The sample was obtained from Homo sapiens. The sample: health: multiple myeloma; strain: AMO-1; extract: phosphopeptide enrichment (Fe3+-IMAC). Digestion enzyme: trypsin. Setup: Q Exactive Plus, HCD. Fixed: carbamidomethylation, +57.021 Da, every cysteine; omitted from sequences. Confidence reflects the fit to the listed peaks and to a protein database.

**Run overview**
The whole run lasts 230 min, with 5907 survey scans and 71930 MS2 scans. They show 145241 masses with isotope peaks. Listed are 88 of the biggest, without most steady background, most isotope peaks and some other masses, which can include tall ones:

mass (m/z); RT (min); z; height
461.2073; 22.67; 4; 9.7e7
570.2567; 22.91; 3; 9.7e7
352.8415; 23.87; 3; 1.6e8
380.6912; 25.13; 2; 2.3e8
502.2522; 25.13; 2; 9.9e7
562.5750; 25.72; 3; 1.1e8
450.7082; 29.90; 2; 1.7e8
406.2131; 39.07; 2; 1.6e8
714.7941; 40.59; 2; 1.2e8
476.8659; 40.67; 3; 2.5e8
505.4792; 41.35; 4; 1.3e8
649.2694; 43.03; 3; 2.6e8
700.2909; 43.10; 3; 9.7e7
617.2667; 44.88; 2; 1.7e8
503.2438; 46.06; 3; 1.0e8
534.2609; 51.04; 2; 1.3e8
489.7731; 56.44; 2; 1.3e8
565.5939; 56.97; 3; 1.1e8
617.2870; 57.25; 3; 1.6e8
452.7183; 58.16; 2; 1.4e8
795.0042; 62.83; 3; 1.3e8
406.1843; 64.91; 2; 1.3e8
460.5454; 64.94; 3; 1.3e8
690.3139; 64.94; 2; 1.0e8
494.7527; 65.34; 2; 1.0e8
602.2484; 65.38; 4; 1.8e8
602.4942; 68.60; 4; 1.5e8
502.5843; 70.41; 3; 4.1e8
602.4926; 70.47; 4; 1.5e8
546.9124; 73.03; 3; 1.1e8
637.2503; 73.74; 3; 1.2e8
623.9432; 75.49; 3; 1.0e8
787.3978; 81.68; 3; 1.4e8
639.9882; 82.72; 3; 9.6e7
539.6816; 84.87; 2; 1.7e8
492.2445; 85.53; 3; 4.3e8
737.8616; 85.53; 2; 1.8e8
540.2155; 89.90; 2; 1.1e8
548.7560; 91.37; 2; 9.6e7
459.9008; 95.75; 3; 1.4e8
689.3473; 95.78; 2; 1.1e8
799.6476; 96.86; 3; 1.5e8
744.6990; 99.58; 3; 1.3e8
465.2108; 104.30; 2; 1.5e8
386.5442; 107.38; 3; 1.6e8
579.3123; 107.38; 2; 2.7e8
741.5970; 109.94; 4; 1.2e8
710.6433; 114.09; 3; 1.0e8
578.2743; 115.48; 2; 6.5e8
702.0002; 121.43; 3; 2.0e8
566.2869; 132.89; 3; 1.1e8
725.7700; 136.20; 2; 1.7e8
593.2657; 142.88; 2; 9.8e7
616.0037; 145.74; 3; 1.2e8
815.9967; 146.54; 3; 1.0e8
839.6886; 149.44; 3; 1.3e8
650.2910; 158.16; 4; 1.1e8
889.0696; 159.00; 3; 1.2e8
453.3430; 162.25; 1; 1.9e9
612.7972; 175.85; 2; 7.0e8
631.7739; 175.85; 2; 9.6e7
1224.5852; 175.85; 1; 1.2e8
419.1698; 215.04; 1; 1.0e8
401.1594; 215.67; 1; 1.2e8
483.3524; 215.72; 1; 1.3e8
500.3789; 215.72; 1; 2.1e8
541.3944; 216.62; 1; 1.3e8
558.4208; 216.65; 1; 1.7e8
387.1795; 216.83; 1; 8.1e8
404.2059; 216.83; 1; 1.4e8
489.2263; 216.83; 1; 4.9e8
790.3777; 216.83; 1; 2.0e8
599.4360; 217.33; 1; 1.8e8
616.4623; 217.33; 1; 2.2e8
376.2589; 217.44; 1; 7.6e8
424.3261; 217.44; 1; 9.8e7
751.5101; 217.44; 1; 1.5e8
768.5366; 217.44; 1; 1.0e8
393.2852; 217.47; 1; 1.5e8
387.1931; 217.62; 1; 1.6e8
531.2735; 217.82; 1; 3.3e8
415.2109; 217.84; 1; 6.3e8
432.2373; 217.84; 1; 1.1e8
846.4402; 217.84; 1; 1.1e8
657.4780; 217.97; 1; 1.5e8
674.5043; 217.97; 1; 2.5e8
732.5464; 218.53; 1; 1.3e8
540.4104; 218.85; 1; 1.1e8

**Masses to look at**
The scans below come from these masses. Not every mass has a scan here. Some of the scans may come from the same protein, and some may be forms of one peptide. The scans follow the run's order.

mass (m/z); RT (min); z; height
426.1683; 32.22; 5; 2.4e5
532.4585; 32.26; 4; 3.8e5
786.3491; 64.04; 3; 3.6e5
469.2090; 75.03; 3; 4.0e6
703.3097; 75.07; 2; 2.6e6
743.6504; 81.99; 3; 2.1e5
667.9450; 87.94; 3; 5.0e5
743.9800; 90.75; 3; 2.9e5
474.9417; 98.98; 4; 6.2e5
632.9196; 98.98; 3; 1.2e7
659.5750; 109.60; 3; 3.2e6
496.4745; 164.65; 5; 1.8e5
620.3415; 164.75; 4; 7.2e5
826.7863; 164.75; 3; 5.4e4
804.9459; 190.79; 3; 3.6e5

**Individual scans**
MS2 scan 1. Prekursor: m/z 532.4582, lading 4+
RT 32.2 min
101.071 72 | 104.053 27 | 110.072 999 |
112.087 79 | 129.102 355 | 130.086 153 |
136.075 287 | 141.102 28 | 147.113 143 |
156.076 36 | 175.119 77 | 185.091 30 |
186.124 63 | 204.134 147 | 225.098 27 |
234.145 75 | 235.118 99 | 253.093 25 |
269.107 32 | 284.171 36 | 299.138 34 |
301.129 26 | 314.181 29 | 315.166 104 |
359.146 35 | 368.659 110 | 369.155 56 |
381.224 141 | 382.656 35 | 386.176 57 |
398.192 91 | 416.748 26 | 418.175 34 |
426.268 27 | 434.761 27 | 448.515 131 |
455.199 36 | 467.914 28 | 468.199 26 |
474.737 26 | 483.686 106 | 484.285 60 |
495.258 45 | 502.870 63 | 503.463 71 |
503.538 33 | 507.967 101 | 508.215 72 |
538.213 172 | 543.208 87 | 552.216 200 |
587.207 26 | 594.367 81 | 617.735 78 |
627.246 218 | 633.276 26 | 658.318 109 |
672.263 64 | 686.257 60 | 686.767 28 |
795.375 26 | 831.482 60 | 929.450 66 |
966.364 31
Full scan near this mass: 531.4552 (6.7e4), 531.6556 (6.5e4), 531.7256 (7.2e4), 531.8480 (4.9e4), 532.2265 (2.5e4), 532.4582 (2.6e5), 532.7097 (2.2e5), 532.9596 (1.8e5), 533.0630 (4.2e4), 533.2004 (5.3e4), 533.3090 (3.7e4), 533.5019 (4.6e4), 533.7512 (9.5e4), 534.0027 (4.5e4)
Assigned peaks:
- 147.113: y1
- 204.134: y2
- 495.258: y4
- 658.318: y5
- 795.375: y6
- 398.192: y6(2+)
- 633.276: y10(2+)
- 468.199: y11(3+)
- 386.176: b3
- 129.102: y1-H2O
- 130.086: y1-NH3
- 186.124: y2-H2O
- 314.181: y3-H2O
- 315.166: y3-NH3
- 369.155: b3-NH3
- 455.199: b4-H3PO4
- 627.246: b6-H3PO4
- 382.656: b7-H3PO4(2+)
- 966.364: b9-H3PO4
- 483.686: b9-H3PO4(2+)
- 552.216: b10-H3PO4(2+)
- 617.735: b11-H3PO4(2+)
- 686.257: b12-H3PO4(2+)
- 507.967: precursor-H3PO4(4+)
- 225.098: HS internal
- 253.093: DH internal
- 269.107: HM internal
- 301.129: HY internal
- 101.071: immonium Q
- 104.053: immonium M
- 110.072: immonium H
- 112.087: immonium R-NH3
- 136.075: immonium Y
- 508.215: precursor-H3PO4(4+) M+1
Candidate: RNDS(ph)GDHSDHMHYYQGK [99%]

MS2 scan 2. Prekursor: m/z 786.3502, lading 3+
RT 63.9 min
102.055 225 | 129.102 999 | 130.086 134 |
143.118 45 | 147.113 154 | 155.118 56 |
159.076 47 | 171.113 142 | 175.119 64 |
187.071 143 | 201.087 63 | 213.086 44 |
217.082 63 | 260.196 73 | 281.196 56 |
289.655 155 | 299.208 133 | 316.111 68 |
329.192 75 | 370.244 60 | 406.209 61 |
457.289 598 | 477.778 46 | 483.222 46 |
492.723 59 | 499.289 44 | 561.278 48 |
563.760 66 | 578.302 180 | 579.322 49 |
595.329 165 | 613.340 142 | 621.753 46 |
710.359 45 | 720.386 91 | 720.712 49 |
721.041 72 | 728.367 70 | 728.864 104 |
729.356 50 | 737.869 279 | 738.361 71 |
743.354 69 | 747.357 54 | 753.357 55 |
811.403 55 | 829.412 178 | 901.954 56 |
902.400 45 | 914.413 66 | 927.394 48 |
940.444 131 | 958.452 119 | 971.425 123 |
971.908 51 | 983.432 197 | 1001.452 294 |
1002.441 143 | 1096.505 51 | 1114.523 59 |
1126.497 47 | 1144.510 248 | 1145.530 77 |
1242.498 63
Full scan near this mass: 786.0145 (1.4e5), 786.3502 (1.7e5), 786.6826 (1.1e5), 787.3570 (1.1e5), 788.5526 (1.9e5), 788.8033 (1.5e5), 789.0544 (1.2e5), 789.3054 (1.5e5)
Assigned peaks:
- 147.113: y1
- 457.289: y4
- 927.394: y8
- 1242.498: y11
- 621.753: y11(2+)
- 299.208: b3
- 370.244: b4
- 499.289: b5
- 743.354: b7
- 914.413: b9
- 1001.452: b10
- 1114.523: b11
- 129.102: y1-H2O
- 130.086: y1-NH3
- 613.340: y6-H3PO4
- 728.367: y7-H3PO4
- 829.412: y8-H3PO4
- 958.452: y9-H3PO4
- 1144.510: y11-H3PO4
- 281.196: b3-H2O
- 983.432: b10-H2O
- 492.723: b10-NH3(2+)
- 753.357: precursor-H3PO4(3+)
- 316.111: GEE internal
- 102.055: immonium E
Candidate: KAVAEEDNGSIGEETDSS(ph)PGRK at M+1 [90%]; else KAVAEEDNGSIGEETDS(ph)SPGRK at M+1 [10%]
These differ only in where the modification sits.

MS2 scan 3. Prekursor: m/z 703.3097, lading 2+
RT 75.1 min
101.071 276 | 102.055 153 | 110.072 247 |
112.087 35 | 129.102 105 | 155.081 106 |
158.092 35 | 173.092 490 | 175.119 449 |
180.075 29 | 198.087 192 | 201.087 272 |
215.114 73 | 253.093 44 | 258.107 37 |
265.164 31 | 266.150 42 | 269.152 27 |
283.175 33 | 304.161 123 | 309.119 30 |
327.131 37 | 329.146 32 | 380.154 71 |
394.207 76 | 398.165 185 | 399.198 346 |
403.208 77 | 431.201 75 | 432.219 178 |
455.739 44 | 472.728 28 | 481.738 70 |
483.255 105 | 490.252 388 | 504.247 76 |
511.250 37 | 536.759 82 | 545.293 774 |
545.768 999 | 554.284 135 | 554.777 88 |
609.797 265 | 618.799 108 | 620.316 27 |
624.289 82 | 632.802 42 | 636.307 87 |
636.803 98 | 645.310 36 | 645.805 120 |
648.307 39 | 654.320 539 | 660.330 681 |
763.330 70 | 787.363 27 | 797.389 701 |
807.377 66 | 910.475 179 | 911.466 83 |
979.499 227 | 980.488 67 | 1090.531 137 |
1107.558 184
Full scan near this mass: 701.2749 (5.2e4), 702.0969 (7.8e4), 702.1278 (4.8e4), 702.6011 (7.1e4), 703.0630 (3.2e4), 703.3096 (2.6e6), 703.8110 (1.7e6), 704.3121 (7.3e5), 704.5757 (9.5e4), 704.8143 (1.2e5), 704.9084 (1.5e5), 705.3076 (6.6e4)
Assigned peaks:
- 175.119: y1
- 304.161: y2
- 432.219: y3
- 660.330: y5
- 797.389: y6
- 399.198: y6(2+)
- 910.475: y7
- 455.739: y7(2+)
- 201.087: b2
- 329.146: b3
- 158.092: y1-NH3
- 979.499: y8-H3PO4
- 490.252: y8-H3PO4(2+)
- 1107.558: y9-H3PO4
- 554.284: y9-H3PO4(2+)
- 618.799: y10-H3PO4(2+)
- 398.165: b4-H3PO4
- 511.250: b5-H3PO4
- 648.307: b6-H3PO4
- 763.330: b7-H3PO4
- 173.092: a2
- 654.320: precursor-H3PO4(2+)
- 253.093: HD internal
- 258.107: EQ internal
- 101.071: immonium Q
- 102.055: immonium E
- 110.072: immonium H
- 112.087: immonium R-NH3
Candidate: AEQS(ph)LHDLQER [99%]

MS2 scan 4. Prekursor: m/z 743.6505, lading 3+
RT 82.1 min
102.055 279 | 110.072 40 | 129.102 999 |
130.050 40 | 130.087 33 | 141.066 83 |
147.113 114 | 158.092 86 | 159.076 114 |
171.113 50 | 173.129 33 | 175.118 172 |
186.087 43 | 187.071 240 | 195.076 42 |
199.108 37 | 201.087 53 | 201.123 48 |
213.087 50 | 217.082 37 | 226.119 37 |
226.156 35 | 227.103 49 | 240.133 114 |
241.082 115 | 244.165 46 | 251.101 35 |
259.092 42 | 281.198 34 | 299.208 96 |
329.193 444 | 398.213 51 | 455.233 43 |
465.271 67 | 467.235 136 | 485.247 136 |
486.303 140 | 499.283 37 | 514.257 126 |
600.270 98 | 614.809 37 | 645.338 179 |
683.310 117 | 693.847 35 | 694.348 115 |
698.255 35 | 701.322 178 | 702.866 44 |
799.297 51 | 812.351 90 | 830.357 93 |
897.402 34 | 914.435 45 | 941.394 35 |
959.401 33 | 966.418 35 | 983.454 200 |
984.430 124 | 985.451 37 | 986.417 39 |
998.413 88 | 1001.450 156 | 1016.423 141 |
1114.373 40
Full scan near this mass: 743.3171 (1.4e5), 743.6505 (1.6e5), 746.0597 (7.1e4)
Assigned peaks:
- 175.118: y1
- 329.193: y3
- 698.255: y6
- 799.297: y7
- 299.208: b3
- 499.283: b5
- 914.435: b9
- 1001.450: b10
- 158.092: y1-NH3
- 398.213: y4-H3PO4
- 485.247: y5-H3PO4
- 600.270: y6-H3PO4
- 701.322: y7-H3PO4
- 830.357: y8-H3PO4
- 959.401: y9-H3PO4
- 1016.423: y10-H3PO4
- 281.198: b3-H2O
- 897.402: b9-NH3
- 983.454: b10-H2O
- 984.430: b10-NH3
- 102.055: immonium E
Candidate: KAVAEEDNGSIGEETDSS(ph)PGR at M+1 [95%]

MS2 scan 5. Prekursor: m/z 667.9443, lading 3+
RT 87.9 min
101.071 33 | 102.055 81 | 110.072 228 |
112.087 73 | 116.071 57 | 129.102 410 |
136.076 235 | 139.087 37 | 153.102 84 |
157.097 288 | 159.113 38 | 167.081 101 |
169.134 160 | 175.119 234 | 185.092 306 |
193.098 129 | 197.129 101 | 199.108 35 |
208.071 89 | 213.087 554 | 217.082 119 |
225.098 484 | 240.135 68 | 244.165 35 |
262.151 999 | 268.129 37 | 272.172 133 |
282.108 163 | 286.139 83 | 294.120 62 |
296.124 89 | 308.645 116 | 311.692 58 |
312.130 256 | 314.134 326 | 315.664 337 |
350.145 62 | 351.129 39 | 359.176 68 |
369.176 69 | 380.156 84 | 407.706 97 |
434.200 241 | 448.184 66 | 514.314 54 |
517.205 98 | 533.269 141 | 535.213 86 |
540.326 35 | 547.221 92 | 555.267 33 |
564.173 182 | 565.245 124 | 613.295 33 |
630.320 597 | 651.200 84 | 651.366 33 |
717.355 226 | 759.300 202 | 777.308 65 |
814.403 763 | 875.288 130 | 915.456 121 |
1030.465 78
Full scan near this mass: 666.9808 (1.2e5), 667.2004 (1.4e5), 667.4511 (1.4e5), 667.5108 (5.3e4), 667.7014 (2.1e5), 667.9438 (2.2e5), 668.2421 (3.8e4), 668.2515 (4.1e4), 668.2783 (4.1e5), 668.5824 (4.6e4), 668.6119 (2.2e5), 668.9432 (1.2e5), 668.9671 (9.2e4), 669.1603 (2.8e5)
Assigned peaks:
- 175.119: y1
- 262.151: y2
- 434.200: y4
- 533.269: y5
- 630.320: y6
- 315.664: y6(2+)
- 717.355: y7
- 359.176: y7(2+)
- 814.403: y8
- 407.706: y8(2+)
- 915.456: y9
- 225.098: b2
- 312.130: b3
- 875.288: b8
- 613.295: y6-NH3
- 555.267: y11-H2O(2+)
- 294.120: b3-H2O
- 777.308: b8-H3PO4
- 129.102: VG-CO internal
- 157.097: VG internal
- 167.081: SP-H2O internal
- 169.134: PV-CO internal
- 185.092: SP internal
- 197.129: PV internal
- 199.108: TP internal
- 213.087: PD internal
- 217.082: DT internal
- 268.129: TPS-H2O internal
- 286.139: TPS internal
- 296.124: PDT-H2O internal
- 314.134: PDT internal
- 369.176: PVGD internal
- 564.173: PSS(ph)PD internal
- 110.072: immonium H
- 112.087: immonium R-NH3
Candidate: SHSPSS(ph)PDPDTPSPVGDSR [70%]; else SHSPS(ph)SPDPDTPSPVGDSR [25%]
These differ only in where the modification sits.

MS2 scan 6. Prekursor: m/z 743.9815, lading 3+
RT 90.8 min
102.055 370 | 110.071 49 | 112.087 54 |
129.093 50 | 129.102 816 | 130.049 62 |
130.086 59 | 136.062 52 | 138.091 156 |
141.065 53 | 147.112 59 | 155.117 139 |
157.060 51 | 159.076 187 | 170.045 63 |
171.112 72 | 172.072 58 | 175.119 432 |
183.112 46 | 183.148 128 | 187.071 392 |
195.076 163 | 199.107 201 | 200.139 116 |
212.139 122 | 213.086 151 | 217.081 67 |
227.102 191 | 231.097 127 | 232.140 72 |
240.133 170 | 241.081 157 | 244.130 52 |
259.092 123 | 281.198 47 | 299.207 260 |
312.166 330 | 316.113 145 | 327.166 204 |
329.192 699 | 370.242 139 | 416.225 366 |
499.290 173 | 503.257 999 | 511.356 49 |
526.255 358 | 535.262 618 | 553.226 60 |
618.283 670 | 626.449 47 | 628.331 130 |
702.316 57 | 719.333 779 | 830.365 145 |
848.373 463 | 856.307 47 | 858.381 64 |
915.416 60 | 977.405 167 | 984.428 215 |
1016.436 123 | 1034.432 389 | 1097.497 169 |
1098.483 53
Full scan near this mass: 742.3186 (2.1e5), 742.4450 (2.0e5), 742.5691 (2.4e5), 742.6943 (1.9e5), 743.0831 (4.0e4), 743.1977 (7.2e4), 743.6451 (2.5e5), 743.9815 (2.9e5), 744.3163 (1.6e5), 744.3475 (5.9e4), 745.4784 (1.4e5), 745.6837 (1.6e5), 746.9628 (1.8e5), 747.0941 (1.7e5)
Assigned peaks:
- 175.119: y1
- 232.140: y2
- 329.192: y3
- 416.225: y4
- 503.257: y5
- 618.283: y6
- 719.333: y7
- 848.373: y8
- 1034.432: y10
- 200.139: b2
- 299.207: b3
- 370.242: b4
- 499.290: b5
- 628.331: b6
- 858.381: b8
- 312.166: y3-NH3
- 830.365: y8-H2O
- 183.112: b2-NH3
- 281.198: b3-H2O
- 984.428: b10-H3PO4
- 159.076: GE-CO internal
- 171.112: AV internal
- 187.071: GE internal
- 213.086: ET-H2O internal
- 217.081: TD internal
- 231.097: ET internal
- 241.081: EE-H2O internal
- 259.092: EE internal
- 316.113: GEE internal
- 102.055: immonium E
- 112.087: immonium R-NH3
Candidate: KAVAEEDN(deam)GS(ph)IGEETDSSPGR at M+1 [90%]

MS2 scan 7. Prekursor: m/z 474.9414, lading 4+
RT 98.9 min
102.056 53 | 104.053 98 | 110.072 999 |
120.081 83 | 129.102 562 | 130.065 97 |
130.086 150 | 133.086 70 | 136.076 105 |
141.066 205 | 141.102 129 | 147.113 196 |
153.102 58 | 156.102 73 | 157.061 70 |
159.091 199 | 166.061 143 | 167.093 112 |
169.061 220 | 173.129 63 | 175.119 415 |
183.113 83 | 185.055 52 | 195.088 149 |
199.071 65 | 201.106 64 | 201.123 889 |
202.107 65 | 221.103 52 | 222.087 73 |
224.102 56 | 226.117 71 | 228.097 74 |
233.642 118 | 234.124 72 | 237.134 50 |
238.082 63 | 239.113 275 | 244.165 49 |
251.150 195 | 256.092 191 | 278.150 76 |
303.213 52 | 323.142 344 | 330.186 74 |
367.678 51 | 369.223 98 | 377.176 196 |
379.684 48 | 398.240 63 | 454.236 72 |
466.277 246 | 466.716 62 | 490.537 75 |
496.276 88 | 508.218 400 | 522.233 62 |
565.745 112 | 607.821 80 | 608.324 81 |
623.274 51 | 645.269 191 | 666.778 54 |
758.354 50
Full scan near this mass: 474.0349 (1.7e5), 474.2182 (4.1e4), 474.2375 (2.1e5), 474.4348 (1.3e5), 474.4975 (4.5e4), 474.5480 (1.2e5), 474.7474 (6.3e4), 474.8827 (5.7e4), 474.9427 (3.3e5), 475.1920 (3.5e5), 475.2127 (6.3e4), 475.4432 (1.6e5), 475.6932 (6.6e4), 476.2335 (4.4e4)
Assigned peaks:
- 175.119: y1
- 377.176: y3
- 508.218: y4
- 323.142: y5(2+)
- 758.354: y6
- 379.684: y6(2+)
- 466.716: y8(2+)
- 522.233: y9-H2O(2+)
- 565.745: y10-H3PO4(2+)
- 666.778: y12-H3PO4(2+)
- 201.123: a2
- 221.103: TH-H2O internal
- 239.113: TH internal
- 251.150: LH internal
- 102.056: immonium E
- 104.053: immonium M
- 110.072: immonium H
Candidate: DLTHSDS(ph)ESSLHMSDR [65%]; else DLTHSDSES(ph)SLHMSDR [15%]; else DLTHS(ph)DSESSLHMSDR [10%]; else DLTHSDSESS(ph)LHMSDR [5%]
These differ only in where the modification sits.

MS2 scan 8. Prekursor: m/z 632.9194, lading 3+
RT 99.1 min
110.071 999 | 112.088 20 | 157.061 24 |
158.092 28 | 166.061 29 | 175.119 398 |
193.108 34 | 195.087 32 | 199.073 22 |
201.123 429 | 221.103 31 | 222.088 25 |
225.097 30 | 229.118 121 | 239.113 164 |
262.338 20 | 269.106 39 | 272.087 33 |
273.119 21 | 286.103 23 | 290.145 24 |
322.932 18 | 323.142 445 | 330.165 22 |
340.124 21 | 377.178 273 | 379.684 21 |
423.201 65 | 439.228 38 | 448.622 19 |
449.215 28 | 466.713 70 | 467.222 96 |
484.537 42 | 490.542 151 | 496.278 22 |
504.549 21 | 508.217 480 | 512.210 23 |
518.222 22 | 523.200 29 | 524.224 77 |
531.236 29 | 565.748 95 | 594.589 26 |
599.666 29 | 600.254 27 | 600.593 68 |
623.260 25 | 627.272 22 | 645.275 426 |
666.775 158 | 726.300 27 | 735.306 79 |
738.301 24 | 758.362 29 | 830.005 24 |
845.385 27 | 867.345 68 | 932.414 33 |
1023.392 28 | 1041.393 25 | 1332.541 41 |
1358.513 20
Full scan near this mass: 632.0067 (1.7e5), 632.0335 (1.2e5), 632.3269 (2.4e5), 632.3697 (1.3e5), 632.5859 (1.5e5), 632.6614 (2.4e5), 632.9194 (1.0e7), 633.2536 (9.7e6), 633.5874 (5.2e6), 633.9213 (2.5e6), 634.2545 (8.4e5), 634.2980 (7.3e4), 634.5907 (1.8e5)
Assigned peaks:
- 175.119: y1
- 290.145: y2
- 377.178: y3
- 508.217: y4
- 645.275: y5
- 323.142: y5(2+)
- 758.362: y6
- 379.684: y6(2+)
- 845.385: y7
- 423.201: y7(2+)
- 932.414: y8
- 466.713: y8(2+)
- 531.236: y9(2+)
- 523.200: y13(3+)
- 229.118: b2
- 330.165: b3
- 467.222: b4
- 158.092: y1-NH3
- 273.119: y2-NH3
- 627.272: y5-H2O
- 565.748: y10-H3PO4(2+)
- 623.260: y11-H3PO4(2+)
- 1332.541: y12-H3PO4
- 666.775: y12-H3PO4(2+)
- 735.306: y13-H3PO4(2+)
- 449.215: b4-H2O
- 738.301: b7-H3PO4
- 867.345: b8-H3PO4
- 201.123: a2
- 439.228: a4
- 600.254: precursor-H3PO4(3+)
- 221.103: TH-H2O internal
- 225.097: HS internal
- 239.113: TH internal
- 269.106: HM internal
- 340.124: HSD internal
- 110.071: immonium H
- 112.088: immonium R-NH3
Candidate: DLTHSDS(ph)ESSLHMSDR [98%]

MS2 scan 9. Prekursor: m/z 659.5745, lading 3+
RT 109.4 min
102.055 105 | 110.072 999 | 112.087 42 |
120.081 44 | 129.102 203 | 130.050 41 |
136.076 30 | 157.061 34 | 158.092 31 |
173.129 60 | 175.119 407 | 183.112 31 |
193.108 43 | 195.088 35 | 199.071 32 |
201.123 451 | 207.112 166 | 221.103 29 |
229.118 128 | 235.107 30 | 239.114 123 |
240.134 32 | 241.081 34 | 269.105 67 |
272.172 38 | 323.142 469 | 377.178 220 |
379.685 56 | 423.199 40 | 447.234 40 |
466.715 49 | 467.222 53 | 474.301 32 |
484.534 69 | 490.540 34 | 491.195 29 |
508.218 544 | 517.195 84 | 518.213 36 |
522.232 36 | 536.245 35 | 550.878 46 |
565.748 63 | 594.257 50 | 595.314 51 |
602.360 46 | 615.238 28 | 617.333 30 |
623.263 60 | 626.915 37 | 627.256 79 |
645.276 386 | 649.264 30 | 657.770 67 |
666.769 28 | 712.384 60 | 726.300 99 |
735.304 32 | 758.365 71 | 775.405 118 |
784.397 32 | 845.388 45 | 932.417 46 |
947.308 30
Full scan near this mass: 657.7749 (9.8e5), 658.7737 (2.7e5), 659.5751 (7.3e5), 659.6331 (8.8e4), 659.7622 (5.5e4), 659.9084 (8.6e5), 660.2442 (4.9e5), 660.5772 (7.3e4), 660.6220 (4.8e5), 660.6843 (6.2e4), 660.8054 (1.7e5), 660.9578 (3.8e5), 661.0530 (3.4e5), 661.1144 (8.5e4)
Against scan 8, this peptide measures about 79.97 Da heavier. Shared peaks include that scan's y5, y5(2+), y6, y6(2+), y7, y7(2+), y8 and y8(2+).
Assigned peaks:
- 175.119: y1
- 377.178: y3
- 508.218: y4
- 645.276: y5
- 323.142: y5(2+)
- 758.365: y6
- 379.685: y6(2+)
- 845.388: y7
- 423.199: y7(2+)
- 932.417: y8
- 466.715: y8(2+)
- 229.118: b2
- 158.092: y1-NH3
- 491.195: y4-NH3
- 522.232: y9-H2O(2+)
- 565.748: y10-H3PO4(2+)
- 623.263: y11-H3PO4(2+)
- 735.304: y13-H3PO4(2+)
- 536.245: b5-H3PO4
- 947.308: b8-H3PO4
- 201.123: a2
- 626.915: precursor-H3PO4(3+)
- 269.105: HM internal
- 102.055: immonium E
- 110.072: immonium H
- 112.087: immonium R-NH3
Candidate: DLT(ph)HSDS(ph)ESSLHMSDR [75%]; else DLTHS(ph)DS(ph)ESSLHMSDR [25%]
These differ only in where the modification sits.

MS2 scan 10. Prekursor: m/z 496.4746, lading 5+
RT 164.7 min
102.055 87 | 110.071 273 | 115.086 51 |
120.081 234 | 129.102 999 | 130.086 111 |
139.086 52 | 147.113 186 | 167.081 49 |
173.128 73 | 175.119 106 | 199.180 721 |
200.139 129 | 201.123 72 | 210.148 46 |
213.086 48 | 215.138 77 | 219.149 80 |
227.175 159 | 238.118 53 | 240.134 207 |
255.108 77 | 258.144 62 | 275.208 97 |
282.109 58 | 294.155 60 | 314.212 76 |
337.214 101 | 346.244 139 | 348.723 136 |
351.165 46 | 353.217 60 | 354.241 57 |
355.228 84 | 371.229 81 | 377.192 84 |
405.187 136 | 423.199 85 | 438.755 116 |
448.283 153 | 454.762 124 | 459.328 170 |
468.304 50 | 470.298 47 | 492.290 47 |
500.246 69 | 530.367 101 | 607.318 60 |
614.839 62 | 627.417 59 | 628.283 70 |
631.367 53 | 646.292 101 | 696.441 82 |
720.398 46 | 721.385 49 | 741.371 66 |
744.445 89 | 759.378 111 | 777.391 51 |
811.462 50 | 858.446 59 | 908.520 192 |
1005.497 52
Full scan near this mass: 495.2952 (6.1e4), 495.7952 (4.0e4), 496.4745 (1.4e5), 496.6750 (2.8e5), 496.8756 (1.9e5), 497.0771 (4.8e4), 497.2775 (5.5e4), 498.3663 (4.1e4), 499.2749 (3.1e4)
Assigned peaks:
- 147.113: y1
- 275.208: y2
- 346.244: y3
- 459.328: y4
- 530.367: y5
- 627.417: y6
- 314.212: y6(2+)
- 227.175: b2
- 129.102: y1-H2O
- 130.086: y1-NH3
- 696.441: y7-H3PO4
- 777.391: y7-NH3
- 348.723: y7-H3PO4(2+)
- 811.462: y8-H3PO4
- 908.520: y9-H3PO4
- 454.762: y9-H3PO4(2+)
- 858.446: y16-NH3(2+)
- 199.180: a2
- 240.134: GSL-H2O internal
- 258.144: GSL internal
- 294.155: GVH internal
- 353.217: PALA internal
- 371.229: EKL internal
- 423.199: EGVH internal
- 470.298: LVEK internal
- 102.055: immonium E
- 110.071: immonium H
Candidate: LIEGVHPGSLVEKLPDS(ph)PALAKK [90%]

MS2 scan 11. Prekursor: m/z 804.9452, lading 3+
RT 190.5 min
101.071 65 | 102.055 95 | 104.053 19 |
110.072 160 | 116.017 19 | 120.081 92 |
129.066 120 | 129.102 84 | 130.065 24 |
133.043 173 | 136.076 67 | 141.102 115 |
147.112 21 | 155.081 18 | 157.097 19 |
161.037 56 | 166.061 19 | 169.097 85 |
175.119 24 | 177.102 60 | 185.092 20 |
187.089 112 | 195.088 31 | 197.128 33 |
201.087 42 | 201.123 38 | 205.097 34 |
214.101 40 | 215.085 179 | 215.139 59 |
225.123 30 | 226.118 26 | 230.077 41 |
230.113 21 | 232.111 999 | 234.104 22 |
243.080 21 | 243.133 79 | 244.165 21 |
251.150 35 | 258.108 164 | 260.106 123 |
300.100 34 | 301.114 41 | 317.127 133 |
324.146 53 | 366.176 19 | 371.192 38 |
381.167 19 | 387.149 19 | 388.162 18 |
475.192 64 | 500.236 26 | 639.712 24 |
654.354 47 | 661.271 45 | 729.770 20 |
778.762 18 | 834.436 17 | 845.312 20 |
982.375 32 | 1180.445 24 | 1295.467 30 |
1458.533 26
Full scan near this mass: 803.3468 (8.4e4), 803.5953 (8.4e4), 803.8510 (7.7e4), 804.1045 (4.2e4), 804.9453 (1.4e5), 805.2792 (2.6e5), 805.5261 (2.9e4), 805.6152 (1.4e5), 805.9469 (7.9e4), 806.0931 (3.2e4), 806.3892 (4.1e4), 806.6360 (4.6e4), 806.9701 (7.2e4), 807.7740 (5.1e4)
Assigned peaks:
- 475.192: y4
- 661.271: y5
- 260.106: b2
- 317.127: b3
- 388.162: b4
- 845.312: y7-H3PO4
- 982.375: y8-H3PO4
- 639.712: y10-H3PO4(2+)
- 778.762: y12-H3PO4(2+)
- 133.043: a1
- 232.111: a2
- 101.071: GA-CO internal
- 129.066: GA internal
- 129.102: VG-CO internal
- 157.097: VG internal
- 177.102: GF-CO internal
- 195.088: HG internal
- 201.087: AE internal
- 205.097: GF internal
- 215.139: EL-CO internal
- 225.123: EL-H2O internal
- 243.133: EL internal
- 258.108: GAE internal
- 324.146: WH internal
- 371.192: GAEL internal
- 381.167: WHG internal
- 102.055: immonium E
- 110.072: immonium H
- 120.081: immonium F
- 136.076: immonium Y
Candidate: CVGAELEYDS(ph)EHS(ph)DWHGFD [95%]

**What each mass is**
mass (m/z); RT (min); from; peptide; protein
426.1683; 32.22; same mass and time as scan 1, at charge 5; RNDS(ph)GDHSDHMHYYQGK; RBM6
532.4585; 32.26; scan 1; RNDS(ph)GDHSDHMHYYQGK; RBM6
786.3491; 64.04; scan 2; KAVAEEDNGSIGEETDSS(ph)PGRK at M+1 (site uncertain); STIM1
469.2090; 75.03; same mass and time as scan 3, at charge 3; AEQS(ph)LHDLQER; STIM1
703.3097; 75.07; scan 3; AEQS(ph)LHDLQER; STIM1
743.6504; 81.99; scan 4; KAVAEEDNGSIGEETDSS(ph)PGR at M+1; STIM1
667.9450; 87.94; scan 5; SHSPSS(ph)PDPDTPSPVGDSR (site uncertain); STIM1
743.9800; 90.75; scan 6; KAVAEEDN(deam)GS(ph)IGEETDSSPGR at M+1; STIM1
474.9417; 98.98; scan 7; DLTHSDS(ph)ESSLHMSDR (site uncertain); STIM1
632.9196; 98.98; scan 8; DLTHSDS(ph)ESSLHMSDR; STIM1
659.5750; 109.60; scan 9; DLT(ph)HSDS(ph)ESSLHMSDR (site uncertain); STIM1
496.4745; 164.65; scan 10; LIEGVHPGSLVEKLPDS(ph)PALAKK; STIM1
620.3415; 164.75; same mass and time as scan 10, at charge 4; LIEGVHPGSLVEKLPDS(ph)PALAKK; STIM1
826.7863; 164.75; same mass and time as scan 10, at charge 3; LIEGVHPGSLVEKLPDS(ph)PALAKK; STIM1
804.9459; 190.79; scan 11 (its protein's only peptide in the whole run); CVGAELEYDS(ph)EHS(ph)DWHGFD; ADISSP (rests on one peptide)

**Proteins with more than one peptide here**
- Scans 2, 3, 4, 5, 6, 7, 8, 9 and 10: 6 peptides of Stromal interaction molecule 1 (STIM1, Q13586). These scans cover residues 254-264, 515-530, 559-581, 616-634 and 651-672 of its 685 residues.